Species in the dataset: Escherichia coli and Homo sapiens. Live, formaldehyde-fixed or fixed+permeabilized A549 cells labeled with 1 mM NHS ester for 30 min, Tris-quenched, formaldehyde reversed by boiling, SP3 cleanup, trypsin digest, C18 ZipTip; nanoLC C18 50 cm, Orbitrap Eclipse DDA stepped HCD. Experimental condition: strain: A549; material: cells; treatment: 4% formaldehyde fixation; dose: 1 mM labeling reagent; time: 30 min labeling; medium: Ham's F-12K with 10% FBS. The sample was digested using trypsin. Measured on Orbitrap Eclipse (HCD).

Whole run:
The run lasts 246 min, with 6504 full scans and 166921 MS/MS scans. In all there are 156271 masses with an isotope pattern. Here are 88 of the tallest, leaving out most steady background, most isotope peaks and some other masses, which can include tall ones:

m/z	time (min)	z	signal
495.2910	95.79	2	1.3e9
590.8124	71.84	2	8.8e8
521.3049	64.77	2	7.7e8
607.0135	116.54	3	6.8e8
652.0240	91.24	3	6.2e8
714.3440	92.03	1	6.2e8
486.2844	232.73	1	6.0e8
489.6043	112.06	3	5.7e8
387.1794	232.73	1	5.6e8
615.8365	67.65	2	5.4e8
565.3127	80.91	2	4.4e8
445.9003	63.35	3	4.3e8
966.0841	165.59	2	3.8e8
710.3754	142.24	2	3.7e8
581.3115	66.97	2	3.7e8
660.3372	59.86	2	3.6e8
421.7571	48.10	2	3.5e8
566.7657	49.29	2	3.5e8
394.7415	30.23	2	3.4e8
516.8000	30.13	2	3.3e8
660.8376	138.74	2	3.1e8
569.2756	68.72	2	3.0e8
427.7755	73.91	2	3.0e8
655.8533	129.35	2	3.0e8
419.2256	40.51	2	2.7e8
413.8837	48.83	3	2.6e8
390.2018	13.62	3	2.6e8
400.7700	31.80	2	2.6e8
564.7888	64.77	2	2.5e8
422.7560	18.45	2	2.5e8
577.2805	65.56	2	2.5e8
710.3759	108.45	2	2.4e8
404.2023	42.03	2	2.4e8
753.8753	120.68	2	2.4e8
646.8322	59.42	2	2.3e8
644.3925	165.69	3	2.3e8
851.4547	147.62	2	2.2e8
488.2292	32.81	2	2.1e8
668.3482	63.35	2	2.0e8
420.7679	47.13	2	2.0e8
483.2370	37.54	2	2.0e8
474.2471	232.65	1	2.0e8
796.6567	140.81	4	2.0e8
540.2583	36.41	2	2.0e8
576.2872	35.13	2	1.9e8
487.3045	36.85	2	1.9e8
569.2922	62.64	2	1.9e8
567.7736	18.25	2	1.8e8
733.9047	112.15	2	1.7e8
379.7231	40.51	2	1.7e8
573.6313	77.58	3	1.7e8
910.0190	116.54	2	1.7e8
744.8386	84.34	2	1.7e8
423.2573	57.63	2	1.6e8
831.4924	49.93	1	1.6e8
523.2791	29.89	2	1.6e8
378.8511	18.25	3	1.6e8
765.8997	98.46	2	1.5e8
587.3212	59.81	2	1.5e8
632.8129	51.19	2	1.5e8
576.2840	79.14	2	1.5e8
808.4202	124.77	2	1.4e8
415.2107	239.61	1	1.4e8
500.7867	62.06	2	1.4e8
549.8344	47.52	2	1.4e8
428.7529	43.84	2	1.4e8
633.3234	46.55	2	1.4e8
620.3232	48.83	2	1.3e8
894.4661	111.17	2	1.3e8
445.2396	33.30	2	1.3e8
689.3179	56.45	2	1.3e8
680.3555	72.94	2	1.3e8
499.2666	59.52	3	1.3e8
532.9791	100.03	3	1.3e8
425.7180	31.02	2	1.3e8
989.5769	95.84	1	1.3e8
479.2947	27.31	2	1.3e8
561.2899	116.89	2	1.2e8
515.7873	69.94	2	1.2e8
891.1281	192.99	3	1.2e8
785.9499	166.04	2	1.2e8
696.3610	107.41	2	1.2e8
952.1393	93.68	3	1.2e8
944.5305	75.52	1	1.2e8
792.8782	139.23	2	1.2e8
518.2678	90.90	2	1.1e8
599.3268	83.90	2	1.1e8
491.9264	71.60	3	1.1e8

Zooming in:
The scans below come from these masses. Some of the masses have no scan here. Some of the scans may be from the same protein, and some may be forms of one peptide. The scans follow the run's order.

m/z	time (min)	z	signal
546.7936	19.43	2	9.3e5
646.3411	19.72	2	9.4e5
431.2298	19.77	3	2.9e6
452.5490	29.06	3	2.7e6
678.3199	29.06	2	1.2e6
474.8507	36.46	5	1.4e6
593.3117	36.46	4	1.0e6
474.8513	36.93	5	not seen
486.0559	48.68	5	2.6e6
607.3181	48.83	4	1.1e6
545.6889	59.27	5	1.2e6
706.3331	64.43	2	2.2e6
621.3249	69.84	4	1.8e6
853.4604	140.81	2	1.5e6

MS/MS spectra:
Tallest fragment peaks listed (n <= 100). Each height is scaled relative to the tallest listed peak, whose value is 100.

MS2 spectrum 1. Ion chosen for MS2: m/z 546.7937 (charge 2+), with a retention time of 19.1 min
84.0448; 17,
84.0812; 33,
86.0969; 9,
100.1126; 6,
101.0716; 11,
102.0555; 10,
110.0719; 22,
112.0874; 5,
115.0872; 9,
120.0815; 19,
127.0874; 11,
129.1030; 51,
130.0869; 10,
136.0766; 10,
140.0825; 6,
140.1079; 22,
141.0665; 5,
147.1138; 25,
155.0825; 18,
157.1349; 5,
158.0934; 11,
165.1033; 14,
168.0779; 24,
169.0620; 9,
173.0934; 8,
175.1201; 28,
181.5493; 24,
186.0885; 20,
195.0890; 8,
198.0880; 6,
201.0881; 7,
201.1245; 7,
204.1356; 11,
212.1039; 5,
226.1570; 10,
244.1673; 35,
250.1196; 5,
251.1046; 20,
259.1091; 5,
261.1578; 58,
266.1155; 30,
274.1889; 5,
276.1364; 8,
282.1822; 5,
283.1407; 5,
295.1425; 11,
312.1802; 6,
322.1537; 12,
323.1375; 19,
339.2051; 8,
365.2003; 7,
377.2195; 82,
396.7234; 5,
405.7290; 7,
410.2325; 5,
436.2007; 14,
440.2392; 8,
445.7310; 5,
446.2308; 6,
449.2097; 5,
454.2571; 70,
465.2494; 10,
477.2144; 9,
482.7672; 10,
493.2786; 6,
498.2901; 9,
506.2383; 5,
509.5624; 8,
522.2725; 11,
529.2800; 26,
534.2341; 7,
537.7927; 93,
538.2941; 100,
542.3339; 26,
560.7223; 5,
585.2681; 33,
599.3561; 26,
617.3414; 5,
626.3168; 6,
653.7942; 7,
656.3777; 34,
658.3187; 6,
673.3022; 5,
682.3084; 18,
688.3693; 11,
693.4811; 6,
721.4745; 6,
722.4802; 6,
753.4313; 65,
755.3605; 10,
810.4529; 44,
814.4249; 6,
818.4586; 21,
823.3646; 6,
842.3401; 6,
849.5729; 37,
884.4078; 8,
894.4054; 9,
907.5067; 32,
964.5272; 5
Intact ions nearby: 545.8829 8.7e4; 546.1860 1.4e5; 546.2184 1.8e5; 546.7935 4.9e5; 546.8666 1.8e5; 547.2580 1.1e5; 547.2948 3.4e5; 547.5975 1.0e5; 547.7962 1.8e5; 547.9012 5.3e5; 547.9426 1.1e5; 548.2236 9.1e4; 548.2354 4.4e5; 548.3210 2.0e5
Identified fragments:
y1 +K: 147.1138
y2 +G: 204.1356
y3 +G: 261.1578
y5 +PK[Propionyl]: 542.3339
y6 +G: 599.3561
y7 +G: 656.3777
y8 +P: 753.4313
y8^2: 377.2195
y9 +G: 810.4529
y9^2: 405.7290
y10 +P: 907.5067
y10^2: 454.2571
y11 +G: 964.5272
y11^2: 482.7672
b2 +QG: 186.0885
b3 +P: 283.1407
y1-H2O: 129.1030
y1-NH3: 130.0869
b2-H2O: 168.0779
b2-NH3: 169.0620
b3-NH3: 266.1155
b4-H2O: 322.1537
b4-NH3: 323.1375
b6-NH3: 477.2144
b7-NH3: 534.2341
b9-H2O: 814.4249
a1: 101.0716
a2: 158.0934
parent-H2O^2: 537.7927
internal GP-CO: 127.0874
internal GP: 155.0825
internal GPG: 212.1039
internal PK[Propionyl]: 282.1822
internal GPK[Propionyl]: 339.2051
internal PGGPK[Propionyl]: 493.2786
Q-NH3 immonium: 84.0448
K-NH3 immonium: 84.0812
parent-H2O^2 isotope: 538.2941
Interpretation: QGPGPGGPK[Propionyl]GGK
Confidence: highly likely
Other candidates: nothing close

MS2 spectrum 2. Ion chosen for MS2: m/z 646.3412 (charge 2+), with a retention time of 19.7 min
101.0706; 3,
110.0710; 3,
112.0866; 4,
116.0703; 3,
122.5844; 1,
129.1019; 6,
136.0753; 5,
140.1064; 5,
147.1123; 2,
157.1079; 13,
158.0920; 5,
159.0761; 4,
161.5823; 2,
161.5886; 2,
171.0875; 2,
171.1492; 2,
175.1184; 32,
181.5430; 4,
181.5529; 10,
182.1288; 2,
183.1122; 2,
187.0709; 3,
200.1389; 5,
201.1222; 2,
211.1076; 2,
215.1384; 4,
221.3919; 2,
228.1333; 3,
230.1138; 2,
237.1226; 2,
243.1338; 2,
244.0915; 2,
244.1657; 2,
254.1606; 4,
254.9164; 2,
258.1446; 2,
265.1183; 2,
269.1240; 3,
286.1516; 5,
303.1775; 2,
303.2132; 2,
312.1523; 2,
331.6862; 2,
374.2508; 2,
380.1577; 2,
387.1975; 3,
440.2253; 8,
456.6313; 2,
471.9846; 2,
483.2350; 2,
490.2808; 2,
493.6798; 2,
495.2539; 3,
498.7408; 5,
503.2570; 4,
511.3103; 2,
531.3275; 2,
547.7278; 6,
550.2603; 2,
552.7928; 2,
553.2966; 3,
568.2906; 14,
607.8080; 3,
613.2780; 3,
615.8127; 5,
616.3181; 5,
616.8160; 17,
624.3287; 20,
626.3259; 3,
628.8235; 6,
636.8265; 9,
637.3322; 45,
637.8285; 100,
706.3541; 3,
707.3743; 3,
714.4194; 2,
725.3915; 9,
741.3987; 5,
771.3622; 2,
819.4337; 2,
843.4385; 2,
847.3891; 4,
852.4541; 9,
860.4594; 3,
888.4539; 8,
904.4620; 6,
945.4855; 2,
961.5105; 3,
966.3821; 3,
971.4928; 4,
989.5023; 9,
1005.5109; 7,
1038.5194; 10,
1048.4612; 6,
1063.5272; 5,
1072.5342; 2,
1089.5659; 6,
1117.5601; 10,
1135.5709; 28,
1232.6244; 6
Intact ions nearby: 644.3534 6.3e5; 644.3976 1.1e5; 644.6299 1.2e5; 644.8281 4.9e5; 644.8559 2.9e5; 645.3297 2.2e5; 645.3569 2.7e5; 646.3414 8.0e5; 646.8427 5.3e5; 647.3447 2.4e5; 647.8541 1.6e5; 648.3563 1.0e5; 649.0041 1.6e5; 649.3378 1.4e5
Identified fragments:
y1 +R: 175.1184
y2 +Q: 303.1775
y6: 852.4541
y8 +GE: 1038.5194
y9 +P: 1135.5709
y9^2: 568.2906
b2 +RP: 254.1606
b4 +GE: 440.2253
b6 +K[Propionyl]T: 725.3915
b7 +Y: 888.4539
b8 +T: 989.5023
b8^2: 495.2539
b9 +Q: 1117.5601
y1-H2O: 157.1079
y1-NH3: 158.0920
y2-NH3: 286.1516
y3-NH3: 387.1975
y4-NH3: 550.2603
b6-H2O: 707.3743
b8-H2O: 971.4928
a7: 860.4594
a8: 961.5105
a9: 1089.5659
parent-H2O^2: 637.3322
parent-NH3^2: 637.8285
internal GE-CO: 159.0761
internal GE: 187.0709
internal TQ: 230.1138
internal TY-CO: 237.1226
internal TY: 265.1183
Q immonium: 101.0706
R-NH3 immonium: 112.0866
Y immonium: 136.0753
Interpretation: RPGEK[Propionyl]TYTQR
Confidence: highly likely
Other candidates: nothing close

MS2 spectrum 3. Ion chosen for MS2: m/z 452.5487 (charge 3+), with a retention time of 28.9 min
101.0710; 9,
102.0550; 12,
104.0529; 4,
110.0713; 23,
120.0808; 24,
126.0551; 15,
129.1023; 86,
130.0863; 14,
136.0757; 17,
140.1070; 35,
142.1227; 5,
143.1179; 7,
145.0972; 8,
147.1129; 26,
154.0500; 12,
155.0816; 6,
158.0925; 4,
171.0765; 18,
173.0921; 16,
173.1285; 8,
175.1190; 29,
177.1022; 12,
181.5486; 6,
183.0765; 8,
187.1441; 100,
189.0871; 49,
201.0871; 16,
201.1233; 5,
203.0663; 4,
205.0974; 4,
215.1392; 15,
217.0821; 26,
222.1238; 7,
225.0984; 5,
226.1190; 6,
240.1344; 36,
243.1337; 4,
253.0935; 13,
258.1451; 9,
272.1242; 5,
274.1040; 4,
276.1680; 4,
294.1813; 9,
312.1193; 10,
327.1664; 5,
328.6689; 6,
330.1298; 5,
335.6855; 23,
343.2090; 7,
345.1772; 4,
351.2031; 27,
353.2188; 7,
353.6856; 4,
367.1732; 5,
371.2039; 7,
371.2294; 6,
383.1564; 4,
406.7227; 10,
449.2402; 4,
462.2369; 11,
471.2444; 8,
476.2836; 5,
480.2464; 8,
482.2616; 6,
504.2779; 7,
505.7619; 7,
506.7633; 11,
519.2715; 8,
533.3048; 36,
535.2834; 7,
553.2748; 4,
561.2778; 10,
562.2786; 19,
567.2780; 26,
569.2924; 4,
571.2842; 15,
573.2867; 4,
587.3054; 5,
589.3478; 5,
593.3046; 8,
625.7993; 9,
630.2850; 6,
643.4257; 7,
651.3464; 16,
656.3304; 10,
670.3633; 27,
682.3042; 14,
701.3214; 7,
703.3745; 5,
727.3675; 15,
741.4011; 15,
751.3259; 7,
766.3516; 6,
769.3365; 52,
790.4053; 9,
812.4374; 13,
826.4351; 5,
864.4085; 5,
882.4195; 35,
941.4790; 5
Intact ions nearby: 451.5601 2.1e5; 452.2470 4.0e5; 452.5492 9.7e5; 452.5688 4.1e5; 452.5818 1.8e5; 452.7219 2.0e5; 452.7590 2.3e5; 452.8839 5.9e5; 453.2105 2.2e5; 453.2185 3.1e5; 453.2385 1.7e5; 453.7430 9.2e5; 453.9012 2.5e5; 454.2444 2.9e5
Identified fragments:
y1 +K: 147.1129
y2 +F: 294.1813
y3 +G: 351.2031
y4 +E: 480.2464
y5 +S: 567.2780
y6 +D: 682.3042
y7 +S: 769.3365
y8 +I: 882.4195
y9^2 +K: 505.7619
b2 +SE: 217.0821
b5 +EKI: 587.3054
y1-H2O: 129.1023
y1-NH3: 130.0863
y4-H2O: 462.2369
y7-H2O: 751.3259
y8-H2O: 864.4085
y10-H2O^2: 561.2778
y11-H2O^2: 625.7993
b5-H2O: 569.2924
b6-H2O: 656.3304
b6-H2O^2: 328.6689
a2: 189.0871
internal SEG: 274.1040
internal EKI-H2O: 353.2188
internal EKI: 371.2294
E immonium: 102.0550
F immonium: 120.0808
Interpretation: SEEKISDSEGFK
Confidence: almost certain
Other candidates: nothing close
Probably co-isolated: TIEAEAAHGTVTR [z=3] - y1 175.1190, b2 215.1392, y2 276.1680, y4 476.2836, y5 533.3048, y6 670.3633, y7 741.4011, y8 812.4374, y9 941.4790

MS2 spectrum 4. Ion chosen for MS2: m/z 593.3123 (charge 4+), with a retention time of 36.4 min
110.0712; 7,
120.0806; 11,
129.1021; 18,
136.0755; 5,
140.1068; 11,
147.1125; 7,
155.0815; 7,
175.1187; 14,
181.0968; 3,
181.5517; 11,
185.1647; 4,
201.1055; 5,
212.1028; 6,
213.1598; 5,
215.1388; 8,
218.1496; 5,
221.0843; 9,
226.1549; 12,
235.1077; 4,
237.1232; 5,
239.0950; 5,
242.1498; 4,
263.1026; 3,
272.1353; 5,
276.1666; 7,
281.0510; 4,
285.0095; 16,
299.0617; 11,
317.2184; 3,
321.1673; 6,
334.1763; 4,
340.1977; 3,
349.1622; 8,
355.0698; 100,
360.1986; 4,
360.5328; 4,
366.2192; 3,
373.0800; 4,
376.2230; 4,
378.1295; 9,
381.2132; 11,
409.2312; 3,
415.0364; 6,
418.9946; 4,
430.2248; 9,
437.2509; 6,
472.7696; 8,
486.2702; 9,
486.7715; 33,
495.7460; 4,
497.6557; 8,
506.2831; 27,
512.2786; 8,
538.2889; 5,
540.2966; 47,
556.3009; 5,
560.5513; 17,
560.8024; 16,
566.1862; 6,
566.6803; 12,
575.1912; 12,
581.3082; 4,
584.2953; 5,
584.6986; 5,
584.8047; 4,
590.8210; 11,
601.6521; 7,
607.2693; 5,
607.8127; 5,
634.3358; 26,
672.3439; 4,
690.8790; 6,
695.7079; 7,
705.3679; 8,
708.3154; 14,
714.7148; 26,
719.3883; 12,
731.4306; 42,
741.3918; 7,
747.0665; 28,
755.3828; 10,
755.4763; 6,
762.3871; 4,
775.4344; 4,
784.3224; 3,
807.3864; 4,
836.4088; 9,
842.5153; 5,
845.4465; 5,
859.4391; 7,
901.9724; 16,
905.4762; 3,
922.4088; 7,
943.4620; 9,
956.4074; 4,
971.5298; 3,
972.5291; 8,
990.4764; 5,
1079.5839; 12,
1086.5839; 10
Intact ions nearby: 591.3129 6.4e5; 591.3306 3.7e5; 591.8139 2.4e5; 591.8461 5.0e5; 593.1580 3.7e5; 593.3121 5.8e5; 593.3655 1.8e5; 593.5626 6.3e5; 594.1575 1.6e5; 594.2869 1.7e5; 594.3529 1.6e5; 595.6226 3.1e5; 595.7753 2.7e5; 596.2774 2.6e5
Identified fragments:
y1 +R: 175.1187
y3 +PH: 409.2312
y4 +P: 506.2831
y6 +PK: 731.4306
y6^2: 366.2192
y10: 1079.5839
y10^2: 540.2966
y10^3: 360.5328
y11^2 +T: 590.8210
y12^2 +S: 634.3358
y13^2 +L: 690.8790
y14^2 +G: 719.3883
y15^3 +P: 512.2786
y19^2: 901.9724
y19^3: 601.6521
y22^3 +GPK: 695.7079
y23^3 +G: 714.7148
y24^3 +P: 747.0665
y24^4: 560.5513
b10: 836.4088
b12 +PG: 990.4764
b12^2: 495.7460
a2: 201.1055
internal PGG: 212.1028
internal GGPK: 340.1977
internal PGGH: 349.1622
internal PGGPK: 437.2509
H immonium: 110.0712
y24^4 isotope: 560.8024
Interpretation: MPGGPKPGGGPGLSTPGGHPKPPHR
Confidence: almost certain
Other candidates: nothing close

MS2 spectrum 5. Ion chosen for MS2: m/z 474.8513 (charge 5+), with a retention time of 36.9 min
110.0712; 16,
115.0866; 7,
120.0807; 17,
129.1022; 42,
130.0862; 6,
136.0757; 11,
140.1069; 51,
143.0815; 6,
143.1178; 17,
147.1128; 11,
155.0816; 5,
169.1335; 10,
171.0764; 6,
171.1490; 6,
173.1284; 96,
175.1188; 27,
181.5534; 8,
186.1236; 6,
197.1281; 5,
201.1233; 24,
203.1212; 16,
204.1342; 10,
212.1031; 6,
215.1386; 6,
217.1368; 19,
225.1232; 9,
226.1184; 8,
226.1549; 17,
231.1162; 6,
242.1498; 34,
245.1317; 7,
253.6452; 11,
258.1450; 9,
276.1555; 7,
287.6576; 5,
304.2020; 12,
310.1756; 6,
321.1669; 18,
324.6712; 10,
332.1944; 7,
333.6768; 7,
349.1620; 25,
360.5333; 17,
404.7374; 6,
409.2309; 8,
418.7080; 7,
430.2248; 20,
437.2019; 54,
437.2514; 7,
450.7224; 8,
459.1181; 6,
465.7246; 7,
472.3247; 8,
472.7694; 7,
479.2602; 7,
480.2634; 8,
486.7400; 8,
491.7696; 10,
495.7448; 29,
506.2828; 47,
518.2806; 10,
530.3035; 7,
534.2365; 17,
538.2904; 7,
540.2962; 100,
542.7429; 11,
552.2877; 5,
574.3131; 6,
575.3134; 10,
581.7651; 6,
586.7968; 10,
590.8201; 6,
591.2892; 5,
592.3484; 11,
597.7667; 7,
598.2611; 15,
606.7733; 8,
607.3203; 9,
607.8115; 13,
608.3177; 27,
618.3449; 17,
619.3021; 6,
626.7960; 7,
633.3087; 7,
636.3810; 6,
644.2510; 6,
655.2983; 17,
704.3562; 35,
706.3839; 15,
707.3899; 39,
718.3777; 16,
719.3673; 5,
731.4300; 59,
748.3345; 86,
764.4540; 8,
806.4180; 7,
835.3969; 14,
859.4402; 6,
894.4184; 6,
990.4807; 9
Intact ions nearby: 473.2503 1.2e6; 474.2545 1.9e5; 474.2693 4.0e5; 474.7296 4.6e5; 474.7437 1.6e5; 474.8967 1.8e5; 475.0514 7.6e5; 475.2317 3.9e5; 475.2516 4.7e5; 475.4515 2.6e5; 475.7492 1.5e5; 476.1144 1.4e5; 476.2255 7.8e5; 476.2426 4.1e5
Same neutral mass as scan 4, in a different charge state. Shared peaks include scan 4's b12^2, y1, y3, y4, y6, y10^2, y10^3 and y11^2.
Identified fragments:
y1 +R: 175.1188
y3 +PH: 409.2309
y4 +P: 506.2828
y4^2: 253.6452
y6 +PK: 731.4300
y9^2 +GGH: 491.7696
y10^2 +P: 540.2962
y10^3: 360.5333
y11^2 +T: 590.8201
b10^2: 418.7080
b12 +PG: 990.4807
b12^2: 495.7448
b13^2 +L: 552.2877
y4-NH3^2: 245.1317
b8-H2O: 704.3562
b12-H2O^2: 486.7400
b14-H2O^2: 586.7968
internal PGG: 212.1031
internal GLS: 258.1450
internal PGGH: 349.1620
internal PGGPK: 437.2514
internal PGGHPK: 574.3131
H immonium: 110.0712
Interpretation: MPGGPKPGGGPGLSTPGGHPKPPHR
Confidence: highly likely
Other candidates: nothing close

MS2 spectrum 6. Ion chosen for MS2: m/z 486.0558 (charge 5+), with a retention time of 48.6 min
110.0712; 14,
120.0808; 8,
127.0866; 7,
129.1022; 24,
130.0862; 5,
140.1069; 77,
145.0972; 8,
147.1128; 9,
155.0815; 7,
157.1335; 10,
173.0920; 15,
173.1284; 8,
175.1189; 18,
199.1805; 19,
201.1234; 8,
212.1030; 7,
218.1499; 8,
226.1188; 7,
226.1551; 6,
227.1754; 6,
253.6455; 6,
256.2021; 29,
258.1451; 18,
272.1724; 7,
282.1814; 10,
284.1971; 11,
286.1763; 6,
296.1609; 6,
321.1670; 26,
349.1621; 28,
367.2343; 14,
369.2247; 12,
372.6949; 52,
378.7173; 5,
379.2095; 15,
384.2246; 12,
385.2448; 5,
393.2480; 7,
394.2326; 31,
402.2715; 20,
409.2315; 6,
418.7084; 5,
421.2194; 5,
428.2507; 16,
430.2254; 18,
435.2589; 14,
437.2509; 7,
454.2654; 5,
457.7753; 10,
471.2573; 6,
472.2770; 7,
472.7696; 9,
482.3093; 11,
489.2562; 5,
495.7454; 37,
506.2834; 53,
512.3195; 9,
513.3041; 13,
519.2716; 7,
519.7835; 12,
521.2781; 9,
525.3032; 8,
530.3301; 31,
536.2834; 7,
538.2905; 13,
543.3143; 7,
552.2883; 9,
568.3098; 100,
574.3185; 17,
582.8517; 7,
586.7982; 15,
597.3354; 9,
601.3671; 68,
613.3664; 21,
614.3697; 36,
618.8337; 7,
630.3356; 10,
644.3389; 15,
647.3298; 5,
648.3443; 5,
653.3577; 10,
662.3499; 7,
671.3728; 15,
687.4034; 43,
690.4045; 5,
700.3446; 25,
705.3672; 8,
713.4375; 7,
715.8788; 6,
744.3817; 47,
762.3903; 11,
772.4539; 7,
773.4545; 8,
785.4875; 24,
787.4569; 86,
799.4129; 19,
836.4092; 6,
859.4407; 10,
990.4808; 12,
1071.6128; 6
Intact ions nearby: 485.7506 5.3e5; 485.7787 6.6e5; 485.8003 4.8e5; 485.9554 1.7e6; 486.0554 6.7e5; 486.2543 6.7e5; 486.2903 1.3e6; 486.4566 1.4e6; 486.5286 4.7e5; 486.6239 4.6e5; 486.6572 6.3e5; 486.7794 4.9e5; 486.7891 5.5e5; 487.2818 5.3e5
Identified fragments:
y1 +R: 175.1189
y3 +PH: 409.2315
y4 +P: 506.2834
y4^2: 253.6455
y5 +K[Propionyl]: 690.4045
y6 +P: 787.4569
y6^2: 394.2326
y9^2 +GGH: 519.7835
y10^2 +P: 568.3098
y10^3: 379.2095
y11^2 +T: 618.8337
y12^2 +S: 662.3499
b10: 836.4092
b10^2: 418.7084
b12 +PG: 990.4808
b12^2: 495.7454
b13^2 +L: 552.2883
y4-NH3: 489.2562
b7-H2O: 647.3298
b14-H2O^2: 586.7982
internal PGG: 212.1030
internal GLS: 258.1451
internal PGGH: 349.1621
internal PGGPK: 437.2509
internal PGGHPK[Propionyl]: 630.3356
H immonium: 110.0712
Interpretation: MPGGPKPGGGPGLSTPGGHPK[Propionyl]PPHR
Confidence: about even
Other candidates: nothing close

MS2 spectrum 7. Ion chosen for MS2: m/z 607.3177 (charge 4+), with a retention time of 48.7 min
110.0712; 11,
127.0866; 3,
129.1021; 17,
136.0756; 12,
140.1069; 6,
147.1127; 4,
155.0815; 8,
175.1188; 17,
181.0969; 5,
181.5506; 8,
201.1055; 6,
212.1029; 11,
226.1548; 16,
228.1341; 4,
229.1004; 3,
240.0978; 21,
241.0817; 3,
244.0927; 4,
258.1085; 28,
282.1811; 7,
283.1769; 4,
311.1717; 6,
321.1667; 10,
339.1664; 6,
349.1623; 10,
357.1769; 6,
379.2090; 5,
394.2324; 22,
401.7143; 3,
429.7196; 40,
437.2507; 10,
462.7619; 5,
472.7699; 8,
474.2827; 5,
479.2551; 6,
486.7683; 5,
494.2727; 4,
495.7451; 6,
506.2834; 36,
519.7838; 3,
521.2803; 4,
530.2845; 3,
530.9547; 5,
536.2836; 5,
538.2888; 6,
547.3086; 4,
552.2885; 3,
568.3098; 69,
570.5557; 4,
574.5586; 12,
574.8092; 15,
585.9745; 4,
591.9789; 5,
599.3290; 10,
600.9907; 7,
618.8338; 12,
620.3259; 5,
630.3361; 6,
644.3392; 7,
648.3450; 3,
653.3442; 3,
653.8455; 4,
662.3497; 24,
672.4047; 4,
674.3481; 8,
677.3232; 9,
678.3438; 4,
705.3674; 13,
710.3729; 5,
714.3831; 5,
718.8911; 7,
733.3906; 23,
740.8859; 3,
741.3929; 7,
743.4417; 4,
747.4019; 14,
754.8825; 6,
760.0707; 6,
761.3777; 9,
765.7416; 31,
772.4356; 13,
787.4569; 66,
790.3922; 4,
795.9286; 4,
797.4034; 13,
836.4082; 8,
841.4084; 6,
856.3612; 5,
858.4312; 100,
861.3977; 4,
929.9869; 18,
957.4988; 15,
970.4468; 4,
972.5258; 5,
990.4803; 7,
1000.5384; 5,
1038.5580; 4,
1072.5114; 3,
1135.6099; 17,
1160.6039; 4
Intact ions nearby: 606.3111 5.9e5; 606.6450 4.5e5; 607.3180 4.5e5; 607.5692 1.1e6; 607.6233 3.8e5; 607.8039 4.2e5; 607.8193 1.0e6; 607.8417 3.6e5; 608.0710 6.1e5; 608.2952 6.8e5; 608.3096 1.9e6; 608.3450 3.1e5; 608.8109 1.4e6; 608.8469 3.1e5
Compared with scan 5, the neutral mass is about 56.02 Da heavier. The peaks in common include that scan's b12, b12^2, b13^2, y1 and y4. Moved by the same mass, divided by the ion's charge: that scan's y6 to 787.4569, y9^2 to 519.7838, y10^2 to 568.3098, y10^3 to 379.2090, y11^2 to 618.8338.
Identified fragments:
y1 +R: 175.1188
y4 +PPH: 506.2834
y6 +PK[Propionyl]: 787.4569
y6^2: 394.2324
y7^2 +H: 462.7619
y9 +GG: 1038.5580
y9^2: 519.7838
y10 +P: 1135.6099
y10^2: 568.3098
y10^3: 379.2090
y11^2 +T: 618.8338
y12^2 +S: 662.3497
y13^2 +L: 718.8911
y14^2 +G: 747.4019
y15^2 +P: 795.9286
y15^3: 530.9547
y19^2: 929.9869
y19^3: 620.3259
y22^3 +GPK: 714.3831
y23^3 +G: 733.3906
y24^3 +P: 765.7416
y24^4: 574.5586
b2 +MP: 229.1004
b10: 836.4082
b12 +PG: 990.4803
b12^2: 495.7451
b13^2 +L: 552.2885
y12-H2O^2: 653.3442
y13-NH3^2: 710.3729
b9-H2O: 761.3777
a2: 201.1055
internal PG-CO: 127.0866
internal PG: 155.0815
internal PGG: 212.1029
internal PK: 226.1548
internal PK[Propionyl]: 282.1811
internal GPK: 283.1769
internal PGGH: 349.1623
internal PGGPK: 437.2507
internal PKPGGG: 494.2727
internal PGGHPK[Propionyl]: 630.3361
H immonium: 110.0712
y24^4 isotope: 574.8092
y12-H2O^2 isotope: 653.8455
Interpretation: MPGGPKPGGGPGLSTPGGHPK[Propionyl]PPHR
Confidence: highly likely
Other candidates: nothing close

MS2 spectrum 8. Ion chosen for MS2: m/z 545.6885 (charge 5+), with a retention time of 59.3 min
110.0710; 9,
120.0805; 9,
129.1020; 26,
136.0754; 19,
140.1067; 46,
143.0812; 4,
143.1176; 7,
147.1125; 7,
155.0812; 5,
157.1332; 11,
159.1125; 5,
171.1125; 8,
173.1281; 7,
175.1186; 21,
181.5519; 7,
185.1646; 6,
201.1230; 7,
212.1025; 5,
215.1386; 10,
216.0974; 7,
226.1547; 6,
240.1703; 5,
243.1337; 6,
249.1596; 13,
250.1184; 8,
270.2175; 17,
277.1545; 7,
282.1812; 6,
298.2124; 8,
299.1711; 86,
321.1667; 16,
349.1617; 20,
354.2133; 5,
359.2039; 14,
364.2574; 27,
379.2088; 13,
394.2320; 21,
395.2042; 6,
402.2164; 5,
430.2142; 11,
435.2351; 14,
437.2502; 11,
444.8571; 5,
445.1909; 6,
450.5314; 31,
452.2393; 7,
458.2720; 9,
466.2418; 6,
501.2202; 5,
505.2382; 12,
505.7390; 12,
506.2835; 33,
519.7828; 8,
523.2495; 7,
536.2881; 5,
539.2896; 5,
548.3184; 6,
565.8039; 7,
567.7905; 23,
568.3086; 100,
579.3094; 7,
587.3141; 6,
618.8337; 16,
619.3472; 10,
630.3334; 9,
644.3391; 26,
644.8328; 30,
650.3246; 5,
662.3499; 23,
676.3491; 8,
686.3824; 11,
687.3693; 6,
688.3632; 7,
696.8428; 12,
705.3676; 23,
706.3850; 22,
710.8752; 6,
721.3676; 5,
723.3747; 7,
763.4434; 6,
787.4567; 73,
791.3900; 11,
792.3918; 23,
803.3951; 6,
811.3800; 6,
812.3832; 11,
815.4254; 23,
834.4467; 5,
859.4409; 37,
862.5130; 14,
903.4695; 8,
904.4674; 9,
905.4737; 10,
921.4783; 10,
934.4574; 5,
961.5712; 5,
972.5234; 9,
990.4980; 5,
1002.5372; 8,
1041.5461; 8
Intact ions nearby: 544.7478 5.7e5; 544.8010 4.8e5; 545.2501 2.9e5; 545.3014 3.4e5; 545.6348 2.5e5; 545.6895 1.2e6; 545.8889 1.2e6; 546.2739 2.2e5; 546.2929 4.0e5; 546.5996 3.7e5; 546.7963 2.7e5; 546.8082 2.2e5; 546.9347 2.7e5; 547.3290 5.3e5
Identified fragments:
y1 +R: 175.1186
y4 +PPH: 506.2835
y6 +PK[Propionyl]: 787.4567
y6^2: 394.2320
y9^2 +GGH: 519.7828
y10^2 +P: 568.3086
y10^3: 379.2088
y11^2 +T: 618.8337
y12^2 +S: 662.3499
b3 +GGK[Propionyl]: 299.1711
b4 +M: 430.2142
b13^2: 567.7905
b15^2 +PG: 644.8328
y19-NH3^2: 921.4783
a4: 402.2164
internal PGG: 212.1025
internal PGGH: 349.1617
internal PGGPK: 437.2502
internal PGGHPK[Propionyl]: 630.3334
H immonium: 110.0710
Interpretation: GGK[Propionyl]MPGGPKPGGGPGLSTPGGHPK[Propionyl]PPHR
Confidence: about even
Other candidates: nothing close

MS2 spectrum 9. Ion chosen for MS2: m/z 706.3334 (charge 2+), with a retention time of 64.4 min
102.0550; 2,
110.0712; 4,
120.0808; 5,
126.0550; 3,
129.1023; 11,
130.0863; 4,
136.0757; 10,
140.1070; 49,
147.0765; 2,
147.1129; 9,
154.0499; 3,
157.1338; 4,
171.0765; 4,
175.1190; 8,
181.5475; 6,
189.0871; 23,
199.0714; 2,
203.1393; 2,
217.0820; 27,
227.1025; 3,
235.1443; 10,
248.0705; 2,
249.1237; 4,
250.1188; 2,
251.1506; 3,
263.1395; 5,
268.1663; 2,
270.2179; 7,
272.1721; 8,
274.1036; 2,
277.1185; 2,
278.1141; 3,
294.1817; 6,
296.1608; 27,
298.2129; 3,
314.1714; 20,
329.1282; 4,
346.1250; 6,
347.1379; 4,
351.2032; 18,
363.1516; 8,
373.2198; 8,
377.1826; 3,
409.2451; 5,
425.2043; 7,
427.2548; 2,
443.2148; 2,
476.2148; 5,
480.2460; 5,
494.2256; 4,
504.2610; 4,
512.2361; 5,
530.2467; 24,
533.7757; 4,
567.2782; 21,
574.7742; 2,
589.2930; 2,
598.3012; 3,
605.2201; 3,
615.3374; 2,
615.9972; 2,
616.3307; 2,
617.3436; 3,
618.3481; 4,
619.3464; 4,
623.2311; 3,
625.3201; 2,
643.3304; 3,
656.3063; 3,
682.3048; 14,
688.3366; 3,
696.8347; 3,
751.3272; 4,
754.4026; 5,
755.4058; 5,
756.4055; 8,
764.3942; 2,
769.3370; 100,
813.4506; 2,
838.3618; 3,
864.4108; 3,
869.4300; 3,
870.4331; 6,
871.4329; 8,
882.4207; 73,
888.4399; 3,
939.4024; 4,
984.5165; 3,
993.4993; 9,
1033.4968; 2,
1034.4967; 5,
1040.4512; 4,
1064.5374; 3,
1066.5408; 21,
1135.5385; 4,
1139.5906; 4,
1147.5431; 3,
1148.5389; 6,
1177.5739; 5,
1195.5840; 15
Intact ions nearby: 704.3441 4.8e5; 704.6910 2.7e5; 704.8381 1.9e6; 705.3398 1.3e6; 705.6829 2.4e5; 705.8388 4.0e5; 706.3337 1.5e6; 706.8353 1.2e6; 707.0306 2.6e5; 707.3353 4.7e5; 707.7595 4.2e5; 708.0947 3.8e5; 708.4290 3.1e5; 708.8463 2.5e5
Against scan 3, the neutral mass is about 56.03 Da heavier. Shared peaks include that scan's y1, y2, y3, y4, y5, y6, y7 and y8. Moved by the same mass, divided by the ion's charge: that scan's b5 to 643.3304, y9^2 to 533.7757.
Identified fragments:
y1 +K: 147.1129
y2 +F: 294.1817
y3 +G: 351.2032
y4 +E: 480.2460
y5 +S: 567.2782
y6 +D: 682.3048
y7 +S: 769.3370
y8 +I: 882.4207
y9 +K[Propionyl]: 1066.5408
y9^2: 533.7757
y10 +E: 1195.5840
y10^2: 598.3012
b2 +SE: 217.0820
b3 +E: 346.1250
b4 +K[Propionyl]: 530.2467
b5 +I: 643.3304
y1-H2O: 129.1023
y1-NH3: 130.0863
y7-H2O: 751.3272
y8-H2O: 864.4108
y10-H2O: 1177.5739
y10-H2O^2: 589.2930
b2-H2O: 199.0714
b4-H2O: 512.2361
b5-H2O: 625.3201
a2: 189.0871
a5: 615.3374
internal K[Propionyl]I-CO: 270.2179
internal SEG: 274.1036
internal EK[Propionyl]-H2O: 296.1608
internal K[Propionyl]I: 298.2129
internal EK[Propionyl]: 314.1714
internal EK[Propionyl]I-H2O: 409.2451
internal EEK[Propionyl]-H2O: 425.2043
internal EK[Propionyl]I: 427.2548
internal EEK[Propionyl]: 443.2148
E immonium: 102.0550
F immonium: 120.0808
Interpretation: SEEK[Propionyl]ISDSEGFK
Confidence: highly likely
Other candidates: nothing close

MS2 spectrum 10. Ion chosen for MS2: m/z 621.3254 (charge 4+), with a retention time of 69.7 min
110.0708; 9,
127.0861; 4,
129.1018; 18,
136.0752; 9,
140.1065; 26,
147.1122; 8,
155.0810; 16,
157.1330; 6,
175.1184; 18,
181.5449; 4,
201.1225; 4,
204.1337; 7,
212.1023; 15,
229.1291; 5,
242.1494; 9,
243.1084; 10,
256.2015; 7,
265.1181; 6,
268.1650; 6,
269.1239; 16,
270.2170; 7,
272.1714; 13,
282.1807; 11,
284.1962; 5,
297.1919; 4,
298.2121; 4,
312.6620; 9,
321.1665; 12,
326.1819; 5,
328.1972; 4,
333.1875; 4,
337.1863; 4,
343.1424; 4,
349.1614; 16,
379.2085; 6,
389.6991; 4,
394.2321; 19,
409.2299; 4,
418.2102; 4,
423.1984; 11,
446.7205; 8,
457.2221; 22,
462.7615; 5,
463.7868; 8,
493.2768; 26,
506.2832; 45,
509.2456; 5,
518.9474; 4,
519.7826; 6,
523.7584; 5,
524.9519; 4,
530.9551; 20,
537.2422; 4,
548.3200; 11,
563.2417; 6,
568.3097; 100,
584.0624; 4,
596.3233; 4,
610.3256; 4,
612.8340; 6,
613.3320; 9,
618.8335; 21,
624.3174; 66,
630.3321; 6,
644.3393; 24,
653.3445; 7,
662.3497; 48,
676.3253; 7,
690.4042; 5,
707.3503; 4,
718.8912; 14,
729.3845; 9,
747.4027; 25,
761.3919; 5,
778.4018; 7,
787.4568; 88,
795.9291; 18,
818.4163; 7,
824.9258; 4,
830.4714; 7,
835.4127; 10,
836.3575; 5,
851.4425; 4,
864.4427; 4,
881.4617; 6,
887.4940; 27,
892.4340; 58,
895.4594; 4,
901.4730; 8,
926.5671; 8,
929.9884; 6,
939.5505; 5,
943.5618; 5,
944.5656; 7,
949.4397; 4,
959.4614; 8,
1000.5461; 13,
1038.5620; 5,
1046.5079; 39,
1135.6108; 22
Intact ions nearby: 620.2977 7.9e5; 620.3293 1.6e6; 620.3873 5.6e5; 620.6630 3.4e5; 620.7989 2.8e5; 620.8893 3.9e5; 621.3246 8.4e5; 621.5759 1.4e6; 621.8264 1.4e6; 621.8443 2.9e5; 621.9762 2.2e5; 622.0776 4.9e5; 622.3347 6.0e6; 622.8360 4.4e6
Identified fragments: nothing assigned
Interpretation: unidentified

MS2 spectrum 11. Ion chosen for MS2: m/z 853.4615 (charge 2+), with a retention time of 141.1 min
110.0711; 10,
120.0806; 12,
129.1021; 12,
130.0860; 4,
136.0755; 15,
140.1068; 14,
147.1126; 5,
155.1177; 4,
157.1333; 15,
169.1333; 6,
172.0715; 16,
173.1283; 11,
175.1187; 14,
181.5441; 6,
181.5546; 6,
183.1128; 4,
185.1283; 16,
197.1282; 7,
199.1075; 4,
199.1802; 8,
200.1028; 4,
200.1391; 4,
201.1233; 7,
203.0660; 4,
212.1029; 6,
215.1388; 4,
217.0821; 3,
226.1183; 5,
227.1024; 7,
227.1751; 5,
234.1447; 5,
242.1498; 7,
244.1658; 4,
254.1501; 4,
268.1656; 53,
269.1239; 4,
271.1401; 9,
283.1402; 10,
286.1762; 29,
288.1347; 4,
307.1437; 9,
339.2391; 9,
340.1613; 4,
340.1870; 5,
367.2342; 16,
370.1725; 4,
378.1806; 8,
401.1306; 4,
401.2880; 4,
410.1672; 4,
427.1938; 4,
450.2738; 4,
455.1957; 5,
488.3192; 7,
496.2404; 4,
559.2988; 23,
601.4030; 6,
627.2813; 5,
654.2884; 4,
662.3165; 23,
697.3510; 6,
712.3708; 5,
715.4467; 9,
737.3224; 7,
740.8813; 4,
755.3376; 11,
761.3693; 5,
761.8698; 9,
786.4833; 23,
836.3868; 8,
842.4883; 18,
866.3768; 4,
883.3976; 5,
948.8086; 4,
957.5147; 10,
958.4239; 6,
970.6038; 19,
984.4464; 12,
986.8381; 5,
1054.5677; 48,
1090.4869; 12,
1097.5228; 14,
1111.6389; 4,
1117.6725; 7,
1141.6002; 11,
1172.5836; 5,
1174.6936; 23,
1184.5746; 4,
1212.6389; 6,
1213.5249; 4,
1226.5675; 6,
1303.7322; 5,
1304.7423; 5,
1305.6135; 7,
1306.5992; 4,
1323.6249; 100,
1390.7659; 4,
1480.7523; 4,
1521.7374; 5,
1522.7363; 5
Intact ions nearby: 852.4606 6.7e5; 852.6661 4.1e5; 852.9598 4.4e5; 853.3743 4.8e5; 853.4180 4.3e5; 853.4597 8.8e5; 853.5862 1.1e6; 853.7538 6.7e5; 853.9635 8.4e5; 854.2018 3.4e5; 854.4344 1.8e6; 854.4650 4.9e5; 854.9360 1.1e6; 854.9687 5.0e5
Identified fragments:
y1 +R: 175.1187
y3 +LL: 401.2880
y4 +S: 488.3192
y5 +L: 601.4030
y6 +N: 715.4467
y7 +A: 786.4833
y8 +K[Propionyl]: 970.6038
y9 +F: 1117.6725
y10 +G: 1174.6936
y11 +E: 1303.7322
y12 +S: 1390.7659
b2 +IS: 201.1233
b9^2: 496.2404
b2-H2O: 183.1128
a2: 173.1283
F immonium: 120.0806
y11 isotope: 1304.7423
Interpretation: ISDSEGFK[Propionyl]ANLSLLR
Confidence: highly likely
Other candidates: nothing close

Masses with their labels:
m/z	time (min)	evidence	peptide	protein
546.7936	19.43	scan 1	QGPGPGGPK[Propionyl]GGK	SFPQ
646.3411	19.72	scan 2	RPGEK[Propionyl]TYTQR	SFPQ
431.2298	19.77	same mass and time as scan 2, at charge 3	RPGEK[Propionyl]TYTQR	SFPQ
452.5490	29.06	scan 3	SEEKISDSEGFK	SFPQ
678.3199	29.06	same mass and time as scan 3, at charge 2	SEEKISDSEGFK	SFPQ
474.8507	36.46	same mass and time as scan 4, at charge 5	MPGGPKPGGGPGLSTPGGHPKPPHR	SFPQ
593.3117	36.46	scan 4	MPGGPKPGGGPGLSTPGGHPKPPHR	SFPQ
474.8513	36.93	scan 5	MPGGPKPGGGPGLSTPGGHPKPPHR	SFPQ
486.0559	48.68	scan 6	MPGGPKPGGGPGLSTPGGHPK[Propionyl]PPHR (only a guess)	SFPQ, if the peptide is right
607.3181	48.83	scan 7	MPGGPKPGGGPGLSTPGGHPK[Propionyl]PPHR	SFPQ
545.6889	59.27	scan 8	GGK[Propionyl]MPGGPKPGGGPGLSTPGGHPK[Propionyl]PPHR (only a guess)	SFPQ, if the peptide is right
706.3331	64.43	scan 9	SEEK[Propionyl]ISDSEGFK	SFPQ
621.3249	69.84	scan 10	unlabelled	-
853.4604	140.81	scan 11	ISDSEGFK[Propionyl]ANLSLLR	SFPQ

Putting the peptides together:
- Scans 1, 2, 3, 4, 5, 7, 9 and 11: 5 peptides of Splicing factor, proline- and glutamine-rich (SFPQ, P23246). These scans cover residues 200-236 and 268-296 of its 707 residues. Scans 6 and 8 may belong here too.